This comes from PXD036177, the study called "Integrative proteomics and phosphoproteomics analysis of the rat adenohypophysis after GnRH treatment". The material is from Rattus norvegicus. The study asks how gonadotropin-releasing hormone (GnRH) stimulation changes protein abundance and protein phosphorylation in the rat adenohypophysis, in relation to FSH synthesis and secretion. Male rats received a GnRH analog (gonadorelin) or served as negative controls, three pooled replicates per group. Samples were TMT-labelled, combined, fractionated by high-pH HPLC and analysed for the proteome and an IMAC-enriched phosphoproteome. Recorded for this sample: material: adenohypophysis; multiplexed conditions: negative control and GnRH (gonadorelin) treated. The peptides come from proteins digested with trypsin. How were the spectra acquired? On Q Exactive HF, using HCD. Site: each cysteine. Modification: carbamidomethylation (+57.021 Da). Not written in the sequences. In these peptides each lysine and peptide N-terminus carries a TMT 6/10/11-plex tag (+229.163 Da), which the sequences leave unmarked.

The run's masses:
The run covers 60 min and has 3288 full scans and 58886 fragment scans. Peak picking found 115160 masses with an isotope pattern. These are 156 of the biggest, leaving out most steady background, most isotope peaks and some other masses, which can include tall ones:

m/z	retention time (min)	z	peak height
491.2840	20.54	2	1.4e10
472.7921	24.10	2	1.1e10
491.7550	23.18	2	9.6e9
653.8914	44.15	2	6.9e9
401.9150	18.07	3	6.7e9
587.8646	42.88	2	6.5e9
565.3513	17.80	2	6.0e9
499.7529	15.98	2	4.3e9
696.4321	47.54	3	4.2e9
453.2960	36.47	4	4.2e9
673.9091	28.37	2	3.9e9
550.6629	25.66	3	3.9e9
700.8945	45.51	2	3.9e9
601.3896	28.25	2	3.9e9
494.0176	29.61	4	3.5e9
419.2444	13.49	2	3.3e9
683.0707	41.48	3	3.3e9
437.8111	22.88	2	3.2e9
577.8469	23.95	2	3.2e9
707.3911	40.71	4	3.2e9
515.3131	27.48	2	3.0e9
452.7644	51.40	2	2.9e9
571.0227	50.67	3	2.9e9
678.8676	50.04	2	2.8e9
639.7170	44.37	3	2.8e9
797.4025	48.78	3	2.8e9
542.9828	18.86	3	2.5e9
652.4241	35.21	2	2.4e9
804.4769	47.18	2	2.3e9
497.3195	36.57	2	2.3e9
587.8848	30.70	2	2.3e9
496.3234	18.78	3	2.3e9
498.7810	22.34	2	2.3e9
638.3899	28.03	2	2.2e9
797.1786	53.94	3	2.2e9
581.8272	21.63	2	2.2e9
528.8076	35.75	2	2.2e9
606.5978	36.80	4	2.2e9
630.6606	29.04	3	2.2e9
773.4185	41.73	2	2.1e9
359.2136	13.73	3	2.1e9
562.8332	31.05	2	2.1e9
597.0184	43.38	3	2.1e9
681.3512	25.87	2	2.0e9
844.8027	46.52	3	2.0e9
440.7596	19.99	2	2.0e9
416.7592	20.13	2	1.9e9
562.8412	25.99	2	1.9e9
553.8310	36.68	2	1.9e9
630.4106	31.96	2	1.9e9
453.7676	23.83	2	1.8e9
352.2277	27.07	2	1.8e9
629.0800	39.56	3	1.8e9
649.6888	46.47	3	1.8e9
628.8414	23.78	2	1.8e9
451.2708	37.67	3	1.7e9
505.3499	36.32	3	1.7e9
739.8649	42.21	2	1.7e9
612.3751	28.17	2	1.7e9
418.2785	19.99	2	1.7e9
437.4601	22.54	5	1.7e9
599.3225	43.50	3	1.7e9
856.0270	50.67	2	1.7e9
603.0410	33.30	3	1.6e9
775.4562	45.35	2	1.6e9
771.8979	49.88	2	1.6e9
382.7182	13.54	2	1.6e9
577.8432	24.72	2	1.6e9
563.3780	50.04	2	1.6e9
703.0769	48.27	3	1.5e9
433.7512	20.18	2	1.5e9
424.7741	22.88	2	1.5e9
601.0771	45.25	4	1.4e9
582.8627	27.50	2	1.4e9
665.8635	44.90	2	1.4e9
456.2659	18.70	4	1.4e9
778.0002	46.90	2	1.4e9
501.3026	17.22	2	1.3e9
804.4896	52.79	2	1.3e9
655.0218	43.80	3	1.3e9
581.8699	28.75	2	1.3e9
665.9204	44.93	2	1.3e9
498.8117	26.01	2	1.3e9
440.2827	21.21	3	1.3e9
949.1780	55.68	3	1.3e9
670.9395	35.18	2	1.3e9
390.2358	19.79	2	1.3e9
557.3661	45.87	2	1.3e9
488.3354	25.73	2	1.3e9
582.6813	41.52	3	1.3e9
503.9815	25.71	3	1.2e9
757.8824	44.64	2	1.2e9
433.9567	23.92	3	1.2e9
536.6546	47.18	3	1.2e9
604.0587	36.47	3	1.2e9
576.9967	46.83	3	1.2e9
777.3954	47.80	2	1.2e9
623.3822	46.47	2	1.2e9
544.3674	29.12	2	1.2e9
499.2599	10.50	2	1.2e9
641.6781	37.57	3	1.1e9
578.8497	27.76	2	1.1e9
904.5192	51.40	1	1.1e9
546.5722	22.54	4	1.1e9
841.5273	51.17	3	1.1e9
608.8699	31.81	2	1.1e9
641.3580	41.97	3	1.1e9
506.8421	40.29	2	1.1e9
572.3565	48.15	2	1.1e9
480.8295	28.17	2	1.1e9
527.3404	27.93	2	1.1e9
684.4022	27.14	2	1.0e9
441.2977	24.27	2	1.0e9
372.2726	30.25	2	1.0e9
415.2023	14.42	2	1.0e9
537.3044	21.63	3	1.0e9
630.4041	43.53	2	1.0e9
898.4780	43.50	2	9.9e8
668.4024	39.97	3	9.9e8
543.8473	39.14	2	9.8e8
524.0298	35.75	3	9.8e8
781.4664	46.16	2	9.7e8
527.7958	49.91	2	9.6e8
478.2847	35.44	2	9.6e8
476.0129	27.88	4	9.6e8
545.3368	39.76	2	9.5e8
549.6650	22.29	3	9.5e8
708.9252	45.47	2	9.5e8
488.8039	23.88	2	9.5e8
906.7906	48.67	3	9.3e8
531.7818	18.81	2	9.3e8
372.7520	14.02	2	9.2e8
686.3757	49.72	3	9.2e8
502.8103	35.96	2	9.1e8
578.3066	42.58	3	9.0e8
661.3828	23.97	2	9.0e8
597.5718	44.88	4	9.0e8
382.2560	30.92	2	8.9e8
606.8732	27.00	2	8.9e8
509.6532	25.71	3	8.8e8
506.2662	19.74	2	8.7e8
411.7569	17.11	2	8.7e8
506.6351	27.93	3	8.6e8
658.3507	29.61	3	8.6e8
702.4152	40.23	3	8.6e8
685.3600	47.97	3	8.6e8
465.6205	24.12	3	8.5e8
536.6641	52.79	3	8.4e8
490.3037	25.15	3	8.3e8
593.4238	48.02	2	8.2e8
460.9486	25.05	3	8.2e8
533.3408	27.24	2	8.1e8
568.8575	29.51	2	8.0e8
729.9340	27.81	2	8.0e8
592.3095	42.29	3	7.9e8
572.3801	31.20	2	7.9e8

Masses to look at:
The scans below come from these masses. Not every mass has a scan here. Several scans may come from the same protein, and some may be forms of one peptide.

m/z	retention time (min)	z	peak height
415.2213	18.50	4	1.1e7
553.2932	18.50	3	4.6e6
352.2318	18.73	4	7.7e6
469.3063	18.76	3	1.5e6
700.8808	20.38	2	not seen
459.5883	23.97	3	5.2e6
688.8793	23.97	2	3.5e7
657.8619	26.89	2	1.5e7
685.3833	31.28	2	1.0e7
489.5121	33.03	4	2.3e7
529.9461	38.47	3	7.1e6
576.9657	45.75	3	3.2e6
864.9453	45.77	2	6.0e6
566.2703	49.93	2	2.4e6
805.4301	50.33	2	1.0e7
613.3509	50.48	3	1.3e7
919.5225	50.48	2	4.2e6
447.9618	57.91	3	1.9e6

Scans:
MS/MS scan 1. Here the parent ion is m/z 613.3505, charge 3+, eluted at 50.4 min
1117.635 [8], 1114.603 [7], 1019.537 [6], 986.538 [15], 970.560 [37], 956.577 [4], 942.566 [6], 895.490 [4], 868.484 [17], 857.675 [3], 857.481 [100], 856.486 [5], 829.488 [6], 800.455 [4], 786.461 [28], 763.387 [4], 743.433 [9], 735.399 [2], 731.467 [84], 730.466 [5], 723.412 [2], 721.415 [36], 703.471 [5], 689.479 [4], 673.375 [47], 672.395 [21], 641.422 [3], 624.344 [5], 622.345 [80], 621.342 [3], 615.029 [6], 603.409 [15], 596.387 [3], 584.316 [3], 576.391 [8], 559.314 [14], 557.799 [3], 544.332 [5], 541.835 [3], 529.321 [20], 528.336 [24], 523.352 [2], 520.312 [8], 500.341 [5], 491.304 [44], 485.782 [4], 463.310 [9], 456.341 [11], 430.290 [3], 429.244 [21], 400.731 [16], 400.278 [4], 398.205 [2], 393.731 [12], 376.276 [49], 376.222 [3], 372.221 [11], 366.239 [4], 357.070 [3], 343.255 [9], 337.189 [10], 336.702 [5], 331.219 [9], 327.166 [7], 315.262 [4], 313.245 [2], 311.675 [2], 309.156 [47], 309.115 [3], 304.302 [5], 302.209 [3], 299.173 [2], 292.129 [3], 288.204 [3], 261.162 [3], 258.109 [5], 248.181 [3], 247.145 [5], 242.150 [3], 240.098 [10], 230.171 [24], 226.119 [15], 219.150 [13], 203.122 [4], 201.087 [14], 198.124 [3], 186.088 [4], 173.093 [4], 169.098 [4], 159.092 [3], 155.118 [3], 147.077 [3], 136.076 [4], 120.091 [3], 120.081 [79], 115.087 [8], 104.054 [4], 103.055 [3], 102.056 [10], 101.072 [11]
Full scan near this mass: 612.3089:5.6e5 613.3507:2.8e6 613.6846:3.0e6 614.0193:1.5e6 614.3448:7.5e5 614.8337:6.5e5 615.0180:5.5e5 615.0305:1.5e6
Sequences that fit:
  TPMIAGGLFVMDK	99%
Labelled peaks:
  104.05 imm. M
  120.08 imm. F
  186.09 internal AGG
  219.15 internal FV-28
  230.17 whole tag
  242.15 internal IAG
  247.15 internal FV
  261.16 internal LF
  299.17 internal IAGG
  311.68 y(3)^2
  331.22 b(1)
  376.28 y(1)
  400.28 a(2)
  491.30 y(2)
  559.31 b(3)
  622.35 y(3)
  672.40 b(4)
  721.42 y(4)
  743.43 b(5)
  800.46 b(6)
  857.48 b(7)
  868.48 y(5)
  942.57 a(8)
  970.56 b(8)
  1117.64 b(9)

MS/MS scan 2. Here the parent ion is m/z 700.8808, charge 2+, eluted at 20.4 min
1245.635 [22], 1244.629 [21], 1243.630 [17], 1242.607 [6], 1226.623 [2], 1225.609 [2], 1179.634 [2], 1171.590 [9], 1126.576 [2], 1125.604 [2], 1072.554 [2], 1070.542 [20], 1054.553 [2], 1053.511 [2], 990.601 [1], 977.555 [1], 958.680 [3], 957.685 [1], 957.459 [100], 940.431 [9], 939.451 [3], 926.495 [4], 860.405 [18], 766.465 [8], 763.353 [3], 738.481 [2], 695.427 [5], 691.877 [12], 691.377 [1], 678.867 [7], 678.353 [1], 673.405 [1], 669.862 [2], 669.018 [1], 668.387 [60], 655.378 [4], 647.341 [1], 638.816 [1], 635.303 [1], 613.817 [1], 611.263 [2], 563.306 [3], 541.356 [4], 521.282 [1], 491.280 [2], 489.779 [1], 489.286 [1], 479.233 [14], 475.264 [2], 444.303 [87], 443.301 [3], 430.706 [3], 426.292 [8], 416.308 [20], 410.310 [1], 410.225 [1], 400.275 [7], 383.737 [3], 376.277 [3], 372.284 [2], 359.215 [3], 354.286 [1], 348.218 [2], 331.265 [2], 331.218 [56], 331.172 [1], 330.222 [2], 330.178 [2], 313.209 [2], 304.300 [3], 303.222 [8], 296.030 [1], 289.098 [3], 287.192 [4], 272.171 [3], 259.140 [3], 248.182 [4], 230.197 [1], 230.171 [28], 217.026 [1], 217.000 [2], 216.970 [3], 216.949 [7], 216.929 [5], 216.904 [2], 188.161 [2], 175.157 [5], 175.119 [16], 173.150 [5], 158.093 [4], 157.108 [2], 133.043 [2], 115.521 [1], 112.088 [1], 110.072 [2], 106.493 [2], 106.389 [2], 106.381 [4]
Sequences that fit:
  TLPPGACQATR	99%
Labelled peaks:
  112.09 imm. R-17
  133.04 imm. C(cam)
  157.11 y(1)-18
  158.09 y(1)-17
  175.12 y(1)
  230.17 whole tag
  259.14 y(2)-17
  289.10 internal CQ
  303.22 a(1)
  330.18 y(3)-17
  331.22 b(1)
  416.31 a(2)
  426.29 b(2)-18
  430.71 y(8)^2
  444.30 b(2)
  475.26 y(4)
  479.23 y(9)^2
  541.36 b(3)
  611.26 internal PPGACQ
  691.88 precursor-18^2
  695.43 b(5)
  763.35 y(7)
  766.47 b(6)
  860.41 y(8)
  926.50 b(7)
  939.45 y(9)-18
  940.43 y(9)-17
  957.46 y(9)
  1053.51 y(10)-17
  1054.55 b(8)
  1070.54 y(10)
  1125.60 b(9)

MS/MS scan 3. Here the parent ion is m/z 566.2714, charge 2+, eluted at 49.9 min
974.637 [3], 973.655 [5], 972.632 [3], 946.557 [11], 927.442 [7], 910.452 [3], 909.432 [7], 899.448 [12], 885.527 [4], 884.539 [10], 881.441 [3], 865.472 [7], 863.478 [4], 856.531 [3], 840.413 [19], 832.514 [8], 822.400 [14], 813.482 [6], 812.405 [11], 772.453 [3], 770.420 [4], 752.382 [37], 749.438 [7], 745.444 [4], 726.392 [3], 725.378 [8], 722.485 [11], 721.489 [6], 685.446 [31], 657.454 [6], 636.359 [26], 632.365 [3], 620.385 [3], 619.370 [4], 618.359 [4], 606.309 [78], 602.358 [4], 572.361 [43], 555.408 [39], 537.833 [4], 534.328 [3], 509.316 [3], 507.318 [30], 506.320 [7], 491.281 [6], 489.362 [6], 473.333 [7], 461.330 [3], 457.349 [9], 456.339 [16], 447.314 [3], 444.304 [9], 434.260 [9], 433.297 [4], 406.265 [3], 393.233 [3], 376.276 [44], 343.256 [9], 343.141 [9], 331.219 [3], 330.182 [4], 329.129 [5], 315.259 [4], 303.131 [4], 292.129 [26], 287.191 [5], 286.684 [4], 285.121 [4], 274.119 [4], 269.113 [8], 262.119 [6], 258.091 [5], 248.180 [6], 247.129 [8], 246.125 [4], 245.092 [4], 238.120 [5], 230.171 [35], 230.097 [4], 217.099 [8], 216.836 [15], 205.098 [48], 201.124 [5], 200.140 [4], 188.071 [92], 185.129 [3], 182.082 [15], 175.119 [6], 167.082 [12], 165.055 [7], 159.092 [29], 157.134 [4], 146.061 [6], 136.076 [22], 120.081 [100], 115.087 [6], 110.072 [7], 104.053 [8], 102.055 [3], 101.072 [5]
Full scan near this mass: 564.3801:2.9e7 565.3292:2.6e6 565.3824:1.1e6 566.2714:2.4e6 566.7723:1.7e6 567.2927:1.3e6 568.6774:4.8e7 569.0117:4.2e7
Sequences that fit:
  GFGDFSSW	99%
Labelled peaks:
  120.08 imm. F
  159.09 imm. W
  205.10 y(1)
  230.17 whole tag
  274.12 y(2)-18
  287.19 b(1)
  292.13 y(2)
  406.27 a(2)
  434.26 b(2)
  491.28 b(3)
  606.31 b(4)
  822.40 b(6)-18
  840.41 b(6)
  899.45 a(7)
  909.43 b(7)-18
  927.44 b(7)

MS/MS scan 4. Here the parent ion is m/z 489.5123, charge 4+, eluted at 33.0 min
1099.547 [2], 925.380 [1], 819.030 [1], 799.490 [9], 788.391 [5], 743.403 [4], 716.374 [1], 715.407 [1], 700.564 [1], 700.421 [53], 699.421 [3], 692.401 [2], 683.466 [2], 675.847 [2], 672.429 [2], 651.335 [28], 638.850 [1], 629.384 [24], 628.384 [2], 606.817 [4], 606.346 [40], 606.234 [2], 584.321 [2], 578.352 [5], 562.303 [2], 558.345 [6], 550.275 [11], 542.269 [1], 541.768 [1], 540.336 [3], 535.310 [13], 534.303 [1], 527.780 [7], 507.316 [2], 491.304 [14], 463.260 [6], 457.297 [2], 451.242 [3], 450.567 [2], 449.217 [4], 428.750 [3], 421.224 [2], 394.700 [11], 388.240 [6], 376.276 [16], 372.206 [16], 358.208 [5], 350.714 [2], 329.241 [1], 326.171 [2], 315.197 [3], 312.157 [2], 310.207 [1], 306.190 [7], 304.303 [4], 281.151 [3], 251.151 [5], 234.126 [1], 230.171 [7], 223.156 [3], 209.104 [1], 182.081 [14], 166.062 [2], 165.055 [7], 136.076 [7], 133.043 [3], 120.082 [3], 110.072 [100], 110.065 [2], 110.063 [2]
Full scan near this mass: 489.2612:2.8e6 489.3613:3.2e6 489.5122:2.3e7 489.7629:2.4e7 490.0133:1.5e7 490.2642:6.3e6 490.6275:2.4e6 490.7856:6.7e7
Sequences that fit: not identified

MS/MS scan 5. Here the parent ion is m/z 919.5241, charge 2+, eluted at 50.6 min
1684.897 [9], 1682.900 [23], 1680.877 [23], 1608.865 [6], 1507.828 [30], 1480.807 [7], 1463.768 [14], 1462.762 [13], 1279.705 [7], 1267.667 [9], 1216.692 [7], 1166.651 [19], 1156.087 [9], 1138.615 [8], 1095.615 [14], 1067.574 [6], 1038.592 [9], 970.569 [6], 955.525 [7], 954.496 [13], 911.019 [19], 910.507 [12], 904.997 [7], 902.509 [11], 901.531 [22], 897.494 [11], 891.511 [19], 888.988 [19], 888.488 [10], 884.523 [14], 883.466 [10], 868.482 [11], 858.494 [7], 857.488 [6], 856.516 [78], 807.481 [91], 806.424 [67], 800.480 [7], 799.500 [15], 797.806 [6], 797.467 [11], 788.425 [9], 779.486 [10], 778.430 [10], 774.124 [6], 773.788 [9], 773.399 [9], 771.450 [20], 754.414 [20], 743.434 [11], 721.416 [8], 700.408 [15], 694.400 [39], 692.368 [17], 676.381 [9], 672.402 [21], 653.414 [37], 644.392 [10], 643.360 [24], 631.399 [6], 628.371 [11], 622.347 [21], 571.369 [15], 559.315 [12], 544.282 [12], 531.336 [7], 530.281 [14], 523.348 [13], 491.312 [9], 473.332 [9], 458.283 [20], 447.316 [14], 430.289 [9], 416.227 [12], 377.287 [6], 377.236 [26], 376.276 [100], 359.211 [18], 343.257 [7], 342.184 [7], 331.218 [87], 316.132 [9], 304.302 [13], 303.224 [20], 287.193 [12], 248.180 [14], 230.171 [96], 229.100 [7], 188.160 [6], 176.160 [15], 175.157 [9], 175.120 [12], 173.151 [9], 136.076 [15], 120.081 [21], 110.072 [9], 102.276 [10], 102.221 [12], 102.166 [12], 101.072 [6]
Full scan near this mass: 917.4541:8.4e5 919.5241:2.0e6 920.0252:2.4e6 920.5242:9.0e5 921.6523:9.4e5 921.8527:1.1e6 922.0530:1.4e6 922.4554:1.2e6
The same neutral mass as scan 1, in a different charge state and at about the same time. The peaks in common include that scan's b(5), b(7), b(8), y(1), y(2), y(3), y(4) and y(5).
Sequences that fit:
  TPMIAGGLFVMDK	99%
Labelled peaks:
  120.08 imm. F
  230.17 whole tag
  303.22 a(1)
  331.22 b(1)
  342.18 internal PMI
  376.28 y(1)
  491.31 y(2)
  559.32 b(3)
  622.35 y(3)
  672.40 b(4)
  721.42 y(4)
  743.43 b(5)
  754.41 y(12)^2
  857.49 b(7)
  868.48 y(5)
  910.51 precursor-18^2
  911.02 precursor-17^2
  970.57 b(8)
  1038.59 y(7)
  1095.62 y(8)
  1166.65 y(9)
  1216.69 b(10)
  1462.76 b(12)
  1463.77 b(12)+i
  1507.83 y(12)

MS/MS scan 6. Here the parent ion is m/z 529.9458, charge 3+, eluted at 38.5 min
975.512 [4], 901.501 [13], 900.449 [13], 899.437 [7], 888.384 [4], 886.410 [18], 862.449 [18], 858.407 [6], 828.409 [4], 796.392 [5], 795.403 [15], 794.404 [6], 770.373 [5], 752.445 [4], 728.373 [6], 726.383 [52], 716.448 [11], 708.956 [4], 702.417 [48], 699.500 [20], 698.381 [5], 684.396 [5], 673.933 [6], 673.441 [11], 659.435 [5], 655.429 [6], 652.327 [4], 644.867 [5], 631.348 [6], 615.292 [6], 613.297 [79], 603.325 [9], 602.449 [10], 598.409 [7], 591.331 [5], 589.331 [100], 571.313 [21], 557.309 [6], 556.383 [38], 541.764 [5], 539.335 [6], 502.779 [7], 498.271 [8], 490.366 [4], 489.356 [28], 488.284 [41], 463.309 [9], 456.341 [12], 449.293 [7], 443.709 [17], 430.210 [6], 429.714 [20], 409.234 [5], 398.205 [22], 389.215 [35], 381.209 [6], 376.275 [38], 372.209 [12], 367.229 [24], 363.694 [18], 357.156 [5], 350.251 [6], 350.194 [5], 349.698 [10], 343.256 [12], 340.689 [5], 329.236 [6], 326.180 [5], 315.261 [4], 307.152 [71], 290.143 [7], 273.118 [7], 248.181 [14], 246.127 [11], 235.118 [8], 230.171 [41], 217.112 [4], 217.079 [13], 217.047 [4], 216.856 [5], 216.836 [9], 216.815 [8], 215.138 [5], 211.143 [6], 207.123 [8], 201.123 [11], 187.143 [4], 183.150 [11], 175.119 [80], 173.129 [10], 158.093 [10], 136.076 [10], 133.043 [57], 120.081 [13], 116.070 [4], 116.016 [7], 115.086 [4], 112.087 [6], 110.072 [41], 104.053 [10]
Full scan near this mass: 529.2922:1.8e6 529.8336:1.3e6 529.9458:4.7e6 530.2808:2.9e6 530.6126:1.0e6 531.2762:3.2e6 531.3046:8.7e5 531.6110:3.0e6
Sequences that fit:
  HMDLCLTVVDR	99%
Labelled peaks:
  104.05 imm. M
  110.07 imm. H
  112.09 imm. R-17
  133.04 imm. C(cam)
  158.09 y(1)-17
  173.13 internal TV-28
  175.12 y(1)
  187.14 internal LT-28
  201.12 internal TV
  215.14 internal LT
  230.17 whole tag
  273.12 y(2)-17
  290.14 y(2)
  307.15 b(3)^2
  363.69 b(4)^2
  367.23 b(1)
  389.22 y(3)
  443.71 b(5)^2
  488.28 y(4)
  498.27 b(2)
  589.33 y(5)
  613.30 b(3)
  702.42 y(6)
  726.38 b(4)
  862.45 y(7)
  886.41 b(5)

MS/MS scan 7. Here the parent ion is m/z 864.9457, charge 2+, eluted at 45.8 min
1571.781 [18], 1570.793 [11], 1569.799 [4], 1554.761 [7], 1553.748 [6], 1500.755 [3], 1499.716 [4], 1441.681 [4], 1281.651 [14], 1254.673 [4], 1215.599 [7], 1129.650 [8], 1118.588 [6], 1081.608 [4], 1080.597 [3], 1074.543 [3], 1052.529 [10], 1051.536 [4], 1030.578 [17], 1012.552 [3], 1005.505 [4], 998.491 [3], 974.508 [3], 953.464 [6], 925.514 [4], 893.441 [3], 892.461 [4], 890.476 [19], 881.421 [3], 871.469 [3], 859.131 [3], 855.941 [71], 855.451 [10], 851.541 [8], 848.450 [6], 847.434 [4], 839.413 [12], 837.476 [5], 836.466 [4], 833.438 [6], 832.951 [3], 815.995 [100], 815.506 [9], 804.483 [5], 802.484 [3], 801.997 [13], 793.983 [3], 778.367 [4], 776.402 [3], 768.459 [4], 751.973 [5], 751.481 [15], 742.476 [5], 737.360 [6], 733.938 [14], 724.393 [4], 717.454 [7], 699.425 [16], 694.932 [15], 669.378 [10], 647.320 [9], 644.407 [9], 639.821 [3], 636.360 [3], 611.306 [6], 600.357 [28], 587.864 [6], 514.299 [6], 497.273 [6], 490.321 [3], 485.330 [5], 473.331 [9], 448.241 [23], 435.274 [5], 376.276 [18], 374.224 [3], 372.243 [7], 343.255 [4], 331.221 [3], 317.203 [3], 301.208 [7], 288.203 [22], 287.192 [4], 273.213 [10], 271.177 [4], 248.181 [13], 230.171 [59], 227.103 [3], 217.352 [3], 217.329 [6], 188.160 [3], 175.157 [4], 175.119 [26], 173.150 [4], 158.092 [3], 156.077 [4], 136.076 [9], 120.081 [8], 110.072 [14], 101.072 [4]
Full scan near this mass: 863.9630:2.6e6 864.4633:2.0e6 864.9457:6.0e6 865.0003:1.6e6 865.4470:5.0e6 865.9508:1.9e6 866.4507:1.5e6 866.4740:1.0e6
Sequences that fit:
  W(diox)YLDNVYPELR	90%
Labelled peaks:
  136.08 imm. Y
  158.09 y(1)-17
  175.12 y(1)
  230.17 whole tag
  271.18 y(2)-17
  288.20 y(2)
  448.24 b(1)
  497.27 y(4)-17
  514.30 y(4)
  611.31 b(2)
  724.39 b(3)
  839.41 b(4)
  855.94 precursor-18^2
  890.48 y(7)
  953.46 b(5)
  1005.51 y(8)
  1052.53 b(6)
  1118.59 y(9)
  1215.60 b(7)
  1281.65 y(10)
  1441.68 b(9)
  1554.76 b(10)

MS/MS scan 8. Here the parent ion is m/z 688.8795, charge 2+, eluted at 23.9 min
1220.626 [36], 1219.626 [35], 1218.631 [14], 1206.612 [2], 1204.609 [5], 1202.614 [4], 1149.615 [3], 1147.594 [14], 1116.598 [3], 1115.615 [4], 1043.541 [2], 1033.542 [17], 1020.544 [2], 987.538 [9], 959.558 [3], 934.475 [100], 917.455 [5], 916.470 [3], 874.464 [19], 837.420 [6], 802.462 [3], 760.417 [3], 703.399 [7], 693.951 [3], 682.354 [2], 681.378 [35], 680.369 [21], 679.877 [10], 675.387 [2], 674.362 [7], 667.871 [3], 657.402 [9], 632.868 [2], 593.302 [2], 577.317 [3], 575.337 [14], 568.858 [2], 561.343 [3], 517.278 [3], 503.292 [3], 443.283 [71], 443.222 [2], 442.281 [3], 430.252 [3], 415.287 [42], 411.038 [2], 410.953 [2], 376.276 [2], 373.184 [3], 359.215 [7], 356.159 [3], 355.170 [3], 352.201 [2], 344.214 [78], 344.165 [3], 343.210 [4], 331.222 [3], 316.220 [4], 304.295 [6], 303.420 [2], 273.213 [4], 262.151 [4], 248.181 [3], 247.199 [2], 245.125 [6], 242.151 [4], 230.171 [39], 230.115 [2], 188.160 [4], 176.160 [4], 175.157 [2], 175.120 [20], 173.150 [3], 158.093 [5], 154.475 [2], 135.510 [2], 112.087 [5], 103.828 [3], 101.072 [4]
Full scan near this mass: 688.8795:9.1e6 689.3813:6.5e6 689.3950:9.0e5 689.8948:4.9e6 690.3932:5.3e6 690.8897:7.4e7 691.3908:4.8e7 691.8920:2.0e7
Sequences that fit:
  NVPYGNIQSR	99%
Labelled peaks:
  101.07 imm. Q
  112.09 imm. R-17
  158.09 y(1)-17
  175.12 y(1)
  230.17 whole tag
  242.15 internal IQ
  245.13 y(2)-17
  262.15 y(2)
  316.22 a(1)
  344.21 b(1)
  373.18 y(3)-17
  415.29 a(2)
  443.28 b(2)
  503.29 y(4)
  517.28 y(9)^2
  674.36 y(6)
  679.88 precursor-18^2
  680.37 precursor-17^2
  703.40 b(4)
  760.42 b(5)
  837.42 y(7)
  874.46 b(6)
  916.47 y(8)-18
  917.46 y(8)-17
  934.48 y(8)
  959.56 a(7)
  987.54 b(7)
  1033.54 y(9)
  1115.62 b(8)

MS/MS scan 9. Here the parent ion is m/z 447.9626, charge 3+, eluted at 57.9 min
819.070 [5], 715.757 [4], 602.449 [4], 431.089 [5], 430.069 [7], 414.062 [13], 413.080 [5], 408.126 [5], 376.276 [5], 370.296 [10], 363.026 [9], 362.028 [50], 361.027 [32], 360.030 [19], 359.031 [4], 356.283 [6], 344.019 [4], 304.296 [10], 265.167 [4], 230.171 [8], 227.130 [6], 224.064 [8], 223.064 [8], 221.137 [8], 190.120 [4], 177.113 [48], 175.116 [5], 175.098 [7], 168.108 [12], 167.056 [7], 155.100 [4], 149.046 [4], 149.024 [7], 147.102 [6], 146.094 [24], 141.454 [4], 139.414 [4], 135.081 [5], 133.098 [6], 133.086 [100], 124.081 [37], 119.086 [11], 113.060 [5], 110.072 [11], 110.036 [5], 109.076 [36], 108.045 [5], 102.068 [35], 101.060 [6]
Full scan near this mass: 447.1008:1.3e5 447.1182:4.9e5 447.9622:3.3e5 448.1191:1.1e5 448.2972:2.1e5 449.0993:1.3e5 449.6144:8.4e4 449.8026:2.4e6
Sequences that fit: no peptide assigned

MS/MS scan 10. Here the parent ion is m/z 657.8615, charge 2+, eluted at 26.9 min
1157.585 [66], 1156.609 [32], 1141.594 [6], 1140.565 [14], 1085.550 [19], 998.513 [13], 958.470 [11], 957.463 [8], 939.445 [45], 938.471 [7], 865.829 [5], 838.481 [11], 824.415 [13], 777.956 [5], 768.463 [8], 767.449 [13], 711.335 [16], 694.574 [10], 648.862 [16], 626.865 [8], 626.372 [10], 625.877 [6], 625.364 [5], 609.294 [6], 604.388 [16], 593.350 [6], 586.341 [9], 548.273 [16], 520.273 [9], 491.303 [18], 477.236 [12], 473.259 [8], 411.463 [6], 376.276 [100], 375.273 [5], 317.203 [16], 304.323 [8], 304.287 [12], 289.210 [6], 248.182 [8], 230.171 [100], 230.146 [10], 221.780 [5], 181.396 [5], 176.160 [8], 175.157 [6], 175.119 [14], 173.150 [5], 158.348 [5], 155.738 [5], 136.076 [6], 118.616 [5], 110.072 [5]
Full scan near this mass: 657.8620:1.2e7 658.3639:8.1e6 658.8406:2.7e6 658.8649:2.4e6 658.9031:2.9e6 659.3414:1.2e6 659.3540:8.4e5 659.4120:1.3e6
Sequences that fit:
  SCAYLDK	99%
Labelled peaks:
  136.08 imm. Y
  230.17 whole tag
  289.21 a(1)
  317.20 b(1)
  376.28 y(1)
  477.24 b(2)
  491.30 y(2)
  520.27 a(3)
  548.27 b(3)
  604.39 y(3)
  648.86 precursor-18^2
  711.34 b(4)
  767.45 y(4)
  824.42 b(5)
  838.48 y(5)
  939.45 b(6)
  998.51 y(6)

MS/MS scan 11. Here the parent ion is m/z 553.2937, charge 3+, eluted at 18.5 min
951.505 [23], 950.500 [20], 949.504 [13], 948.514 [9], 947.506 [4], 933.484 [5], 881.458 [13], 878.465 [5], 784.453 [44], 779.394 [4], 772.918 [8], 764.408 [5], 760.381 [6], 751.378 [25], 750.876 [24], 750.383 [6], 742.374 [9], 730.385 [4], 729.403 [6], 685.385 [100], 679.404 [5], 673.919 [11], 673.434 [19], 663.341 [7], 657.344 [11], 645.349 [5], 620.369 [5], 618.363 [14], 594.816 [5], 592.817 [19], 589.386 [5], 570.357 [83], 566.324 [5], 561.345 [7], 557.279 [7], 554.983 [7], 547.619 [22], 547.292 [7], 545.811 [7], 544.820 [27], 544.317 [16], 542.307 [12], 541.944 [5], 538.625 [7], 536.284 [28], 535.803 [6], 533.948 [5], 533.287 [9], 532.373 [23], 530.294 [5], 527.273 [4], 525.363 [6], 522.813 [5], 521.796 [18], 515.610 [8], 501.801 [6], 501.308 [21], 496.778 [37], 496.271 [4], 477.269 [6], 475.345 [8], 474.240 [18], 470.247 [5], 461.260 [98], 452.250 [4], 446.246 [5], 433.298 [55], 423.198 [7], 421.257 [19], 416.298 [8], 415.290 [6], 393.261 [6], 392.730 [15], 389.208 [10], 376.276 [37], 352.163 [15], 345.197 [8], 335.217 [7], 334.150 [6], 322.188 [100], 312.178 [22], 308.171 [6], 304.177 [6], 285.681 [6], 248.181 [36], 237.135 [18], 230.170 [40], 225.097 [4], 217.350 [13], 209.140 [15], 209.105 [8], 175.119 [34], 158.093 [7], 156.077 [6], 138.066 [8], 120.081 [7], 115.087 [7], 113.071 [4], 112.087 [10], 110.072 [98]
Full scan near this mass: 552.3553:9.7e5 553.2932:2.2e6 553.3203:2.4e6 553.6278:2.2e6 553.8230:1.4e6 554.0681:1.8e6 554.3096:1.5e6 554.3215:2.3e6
Sequences that fit:
  DEFRPNLSHTGR	99%
Labelled peaks:
  110.07 imm. H
  112.09 imm. R-17
  120.08 imm. F
  158.09 y(1)-17
  175.12 y(1)
  230.17 whole tag
  345.20 b(1)
  389.21 b(4)^2
  446.25 a(2)
  470.25 y(4)
  474.24 b(2)
  547.29 precursor-18^3
  547.62 precursor-17^3
  557.28 y(5)
  592.82 y(10)^2
  594.82 b(8)^2
  657.34 y(11)^2
  663.34 b(9)^2
  742.37 b(11)^2
  760.38 b(4)-17
  881.46 y(8)

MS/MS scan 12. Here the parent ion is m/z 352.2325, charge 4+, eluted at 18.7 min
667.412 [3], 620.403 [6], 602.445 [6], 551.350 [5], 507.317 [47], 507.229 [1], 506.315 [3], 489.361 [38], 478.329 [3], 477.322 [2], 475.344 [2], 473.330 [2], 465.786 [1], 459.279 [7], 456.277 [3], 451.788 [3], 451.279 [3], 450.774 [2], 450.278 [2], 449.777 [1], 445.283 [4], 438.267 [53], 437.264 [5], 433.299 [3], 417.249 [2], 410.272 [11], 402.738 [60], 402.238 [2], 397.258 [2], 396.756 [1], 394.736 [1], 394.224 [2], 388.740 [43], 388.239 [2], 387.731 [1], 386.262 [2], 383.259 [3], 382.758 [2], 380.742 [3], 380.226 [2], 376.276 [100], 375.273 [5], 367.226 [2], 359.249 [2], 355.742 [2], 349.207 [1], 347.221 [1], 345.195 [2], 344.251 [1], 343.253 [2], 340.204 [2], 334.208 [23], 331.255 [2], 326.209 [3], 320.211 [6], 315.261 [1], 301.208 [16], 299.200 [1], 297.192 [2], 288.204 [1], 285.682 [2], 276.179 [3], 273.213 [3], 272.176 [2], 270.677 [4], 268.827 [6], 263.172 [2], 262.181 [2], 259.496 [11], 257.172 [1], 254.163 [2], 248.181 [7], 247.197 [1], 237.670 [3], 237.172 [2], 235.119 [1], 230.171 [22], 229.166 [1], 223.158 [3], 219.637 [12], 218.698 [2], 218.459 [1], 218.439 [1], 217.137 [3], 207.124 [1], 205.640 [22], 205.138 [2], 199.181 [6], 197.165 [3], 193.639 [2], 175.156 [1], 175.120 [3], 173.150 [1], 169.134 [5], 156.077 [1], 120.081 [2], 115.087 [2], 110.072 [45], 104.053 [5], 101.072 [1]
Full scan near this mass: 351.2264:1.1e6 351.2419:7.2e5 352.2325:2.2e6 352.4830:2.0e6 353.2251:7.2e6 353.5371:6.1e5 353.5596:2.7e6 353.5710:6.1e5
Sequences that fit:
  RSPPHLIK	99%
Labelled peaks:
  110.07 imm. H
  193.64 b(1)^2
  207.12 internal PH-28
  230.17 whole tag
  235.12 internal PH
  268.83 b(5)^3
  285.68 b(3)^2
  334.21 b(4)^2
  359.25 y(1)-17
  376.28 y(1)
  394.22 b(5)-17^2
  402.74 b(5)^2
  410.27 y(5)-17^2
  450.28 b(6)-18^2
  456.28 b(2)-17
  459.28 b(6)^2
  489.36 y(2)
  602.45 y(3)
  667.41 b(4)

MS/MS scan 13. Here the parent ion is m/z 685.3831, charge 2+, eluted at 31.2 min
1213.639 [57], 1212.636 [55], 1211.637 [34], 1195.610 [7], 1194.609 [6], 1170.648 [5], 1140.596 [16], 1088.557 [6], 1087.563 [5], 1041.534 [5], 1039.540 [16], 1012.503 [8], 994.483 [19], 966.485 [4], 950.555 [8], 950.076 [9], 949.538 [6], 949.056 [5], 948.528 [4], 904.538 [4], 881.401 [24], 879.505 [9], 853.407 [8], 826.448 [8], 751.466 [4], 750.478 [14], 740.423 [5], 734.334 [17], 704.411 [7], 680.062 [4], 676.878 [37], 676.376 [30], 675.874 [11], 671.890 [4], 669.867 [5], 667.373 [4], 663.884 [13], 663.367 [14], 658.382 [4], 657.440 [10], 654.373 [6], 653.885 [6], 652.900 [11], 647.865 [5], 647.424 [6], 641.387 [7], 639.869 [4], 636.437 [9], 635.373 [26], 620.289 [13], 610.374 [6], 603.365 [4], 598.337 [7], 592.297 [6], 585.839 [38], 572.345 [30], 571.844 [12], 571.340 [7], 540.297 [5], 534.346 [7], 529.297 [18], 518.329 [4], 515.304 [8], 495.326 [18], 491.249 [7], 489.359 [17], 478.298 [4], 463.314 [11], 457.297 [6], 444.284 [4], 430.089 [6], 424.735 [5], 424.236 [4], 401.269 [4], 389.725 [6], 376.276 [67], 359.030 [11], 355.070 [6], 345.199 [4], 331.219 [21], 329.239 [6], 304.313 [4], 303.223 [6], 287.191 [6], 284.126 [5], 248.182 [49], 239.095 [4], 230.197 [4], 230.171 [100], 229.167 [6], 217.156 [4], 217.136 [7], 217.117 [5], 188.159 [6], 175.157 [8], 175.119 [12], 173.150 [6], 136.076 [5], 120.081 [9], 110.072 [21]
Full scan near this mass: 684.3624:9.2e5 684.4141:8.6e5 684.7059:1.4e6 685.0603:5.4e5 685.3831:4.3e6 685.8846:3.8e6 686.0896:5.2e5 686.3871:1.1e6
Sequences that fit:
  TCENFIK	99%
Labelled peaks:
  120.08 imm. F
  230.17 whole tag
  303.22 a(1)
  331.22 b(1)
  376.28 y(1)
  489.36 y(2)
  491.25 b(2)
  592.30 a(3)
  620.29 b(3)
  636.44 y(3)
  676.38 precursor-18^2
  676.88 precursor-17^2
  734.33 b(4)
  750.48 y(4)
  853.41 a(5)
  879.51 y(5)
  881.40 b(5)
  966.49 a(6)
  994.48 b(6)
  1039.54 y(6)

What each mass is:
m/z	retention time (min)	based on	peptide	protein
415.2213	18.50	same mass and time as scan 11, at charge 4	DEFRPNLSHTGR	Ppil2
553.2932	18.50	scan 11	DEFRPNLSHTGR	Ppil2
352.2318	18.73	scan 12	RSPPHLIK	Galnt2
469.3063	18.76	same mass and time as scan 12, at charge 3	RSPPHLIK	Galnt2
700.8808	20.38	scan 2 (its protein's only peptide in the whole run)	TLPPGACQATR	Wfdc1 (rests on one peptide)
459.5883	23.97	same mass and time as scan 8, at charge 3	NVPYGNIQSR	Galnt2
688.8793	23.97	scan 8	NVPYGNIQSR	Galnt2
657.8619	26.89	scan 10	SCAYLDK	Ppil2
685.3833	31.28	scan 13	TCENFIK	Ppil2
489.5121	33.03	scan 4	unassigned	-
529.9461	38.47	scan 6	HMDLCLTVVDR	Galnt2
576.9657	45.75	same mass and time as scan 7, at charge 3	W(diox)YLDNVYPELR	Galnt2
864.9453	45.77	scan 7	W(diox)YLDNVYPELR	Galnt2
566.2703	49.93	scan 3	GFGDFSSW	Ppil2
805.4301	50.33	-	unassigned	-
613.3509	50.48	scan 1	TPMIAGGLFVMDK	Galnt2
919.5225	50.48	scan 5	TPMIAGGLFVMDK	Galnt2
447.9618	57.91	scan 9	unassigned	-

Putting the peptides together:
- Scans 1, 5, 6, 7, 8 and 12: 5 peptides of Polypeptide N-acetylgalactosaminyltransferase (Galnt2, B5DF50). These scans cover residues 160-167, 301-313, 403-412, 426-436 and 490-500 of its 569 residues.
- Scans 3, 10, 11 and 13: 4 peptides of RING-type E3 ubiquitin-protein ligase PPIL2 (Ppil2, A6JSN3). These scans cover residues 303-309, 352-363, 386-392 and 514-521 of its 546 residues.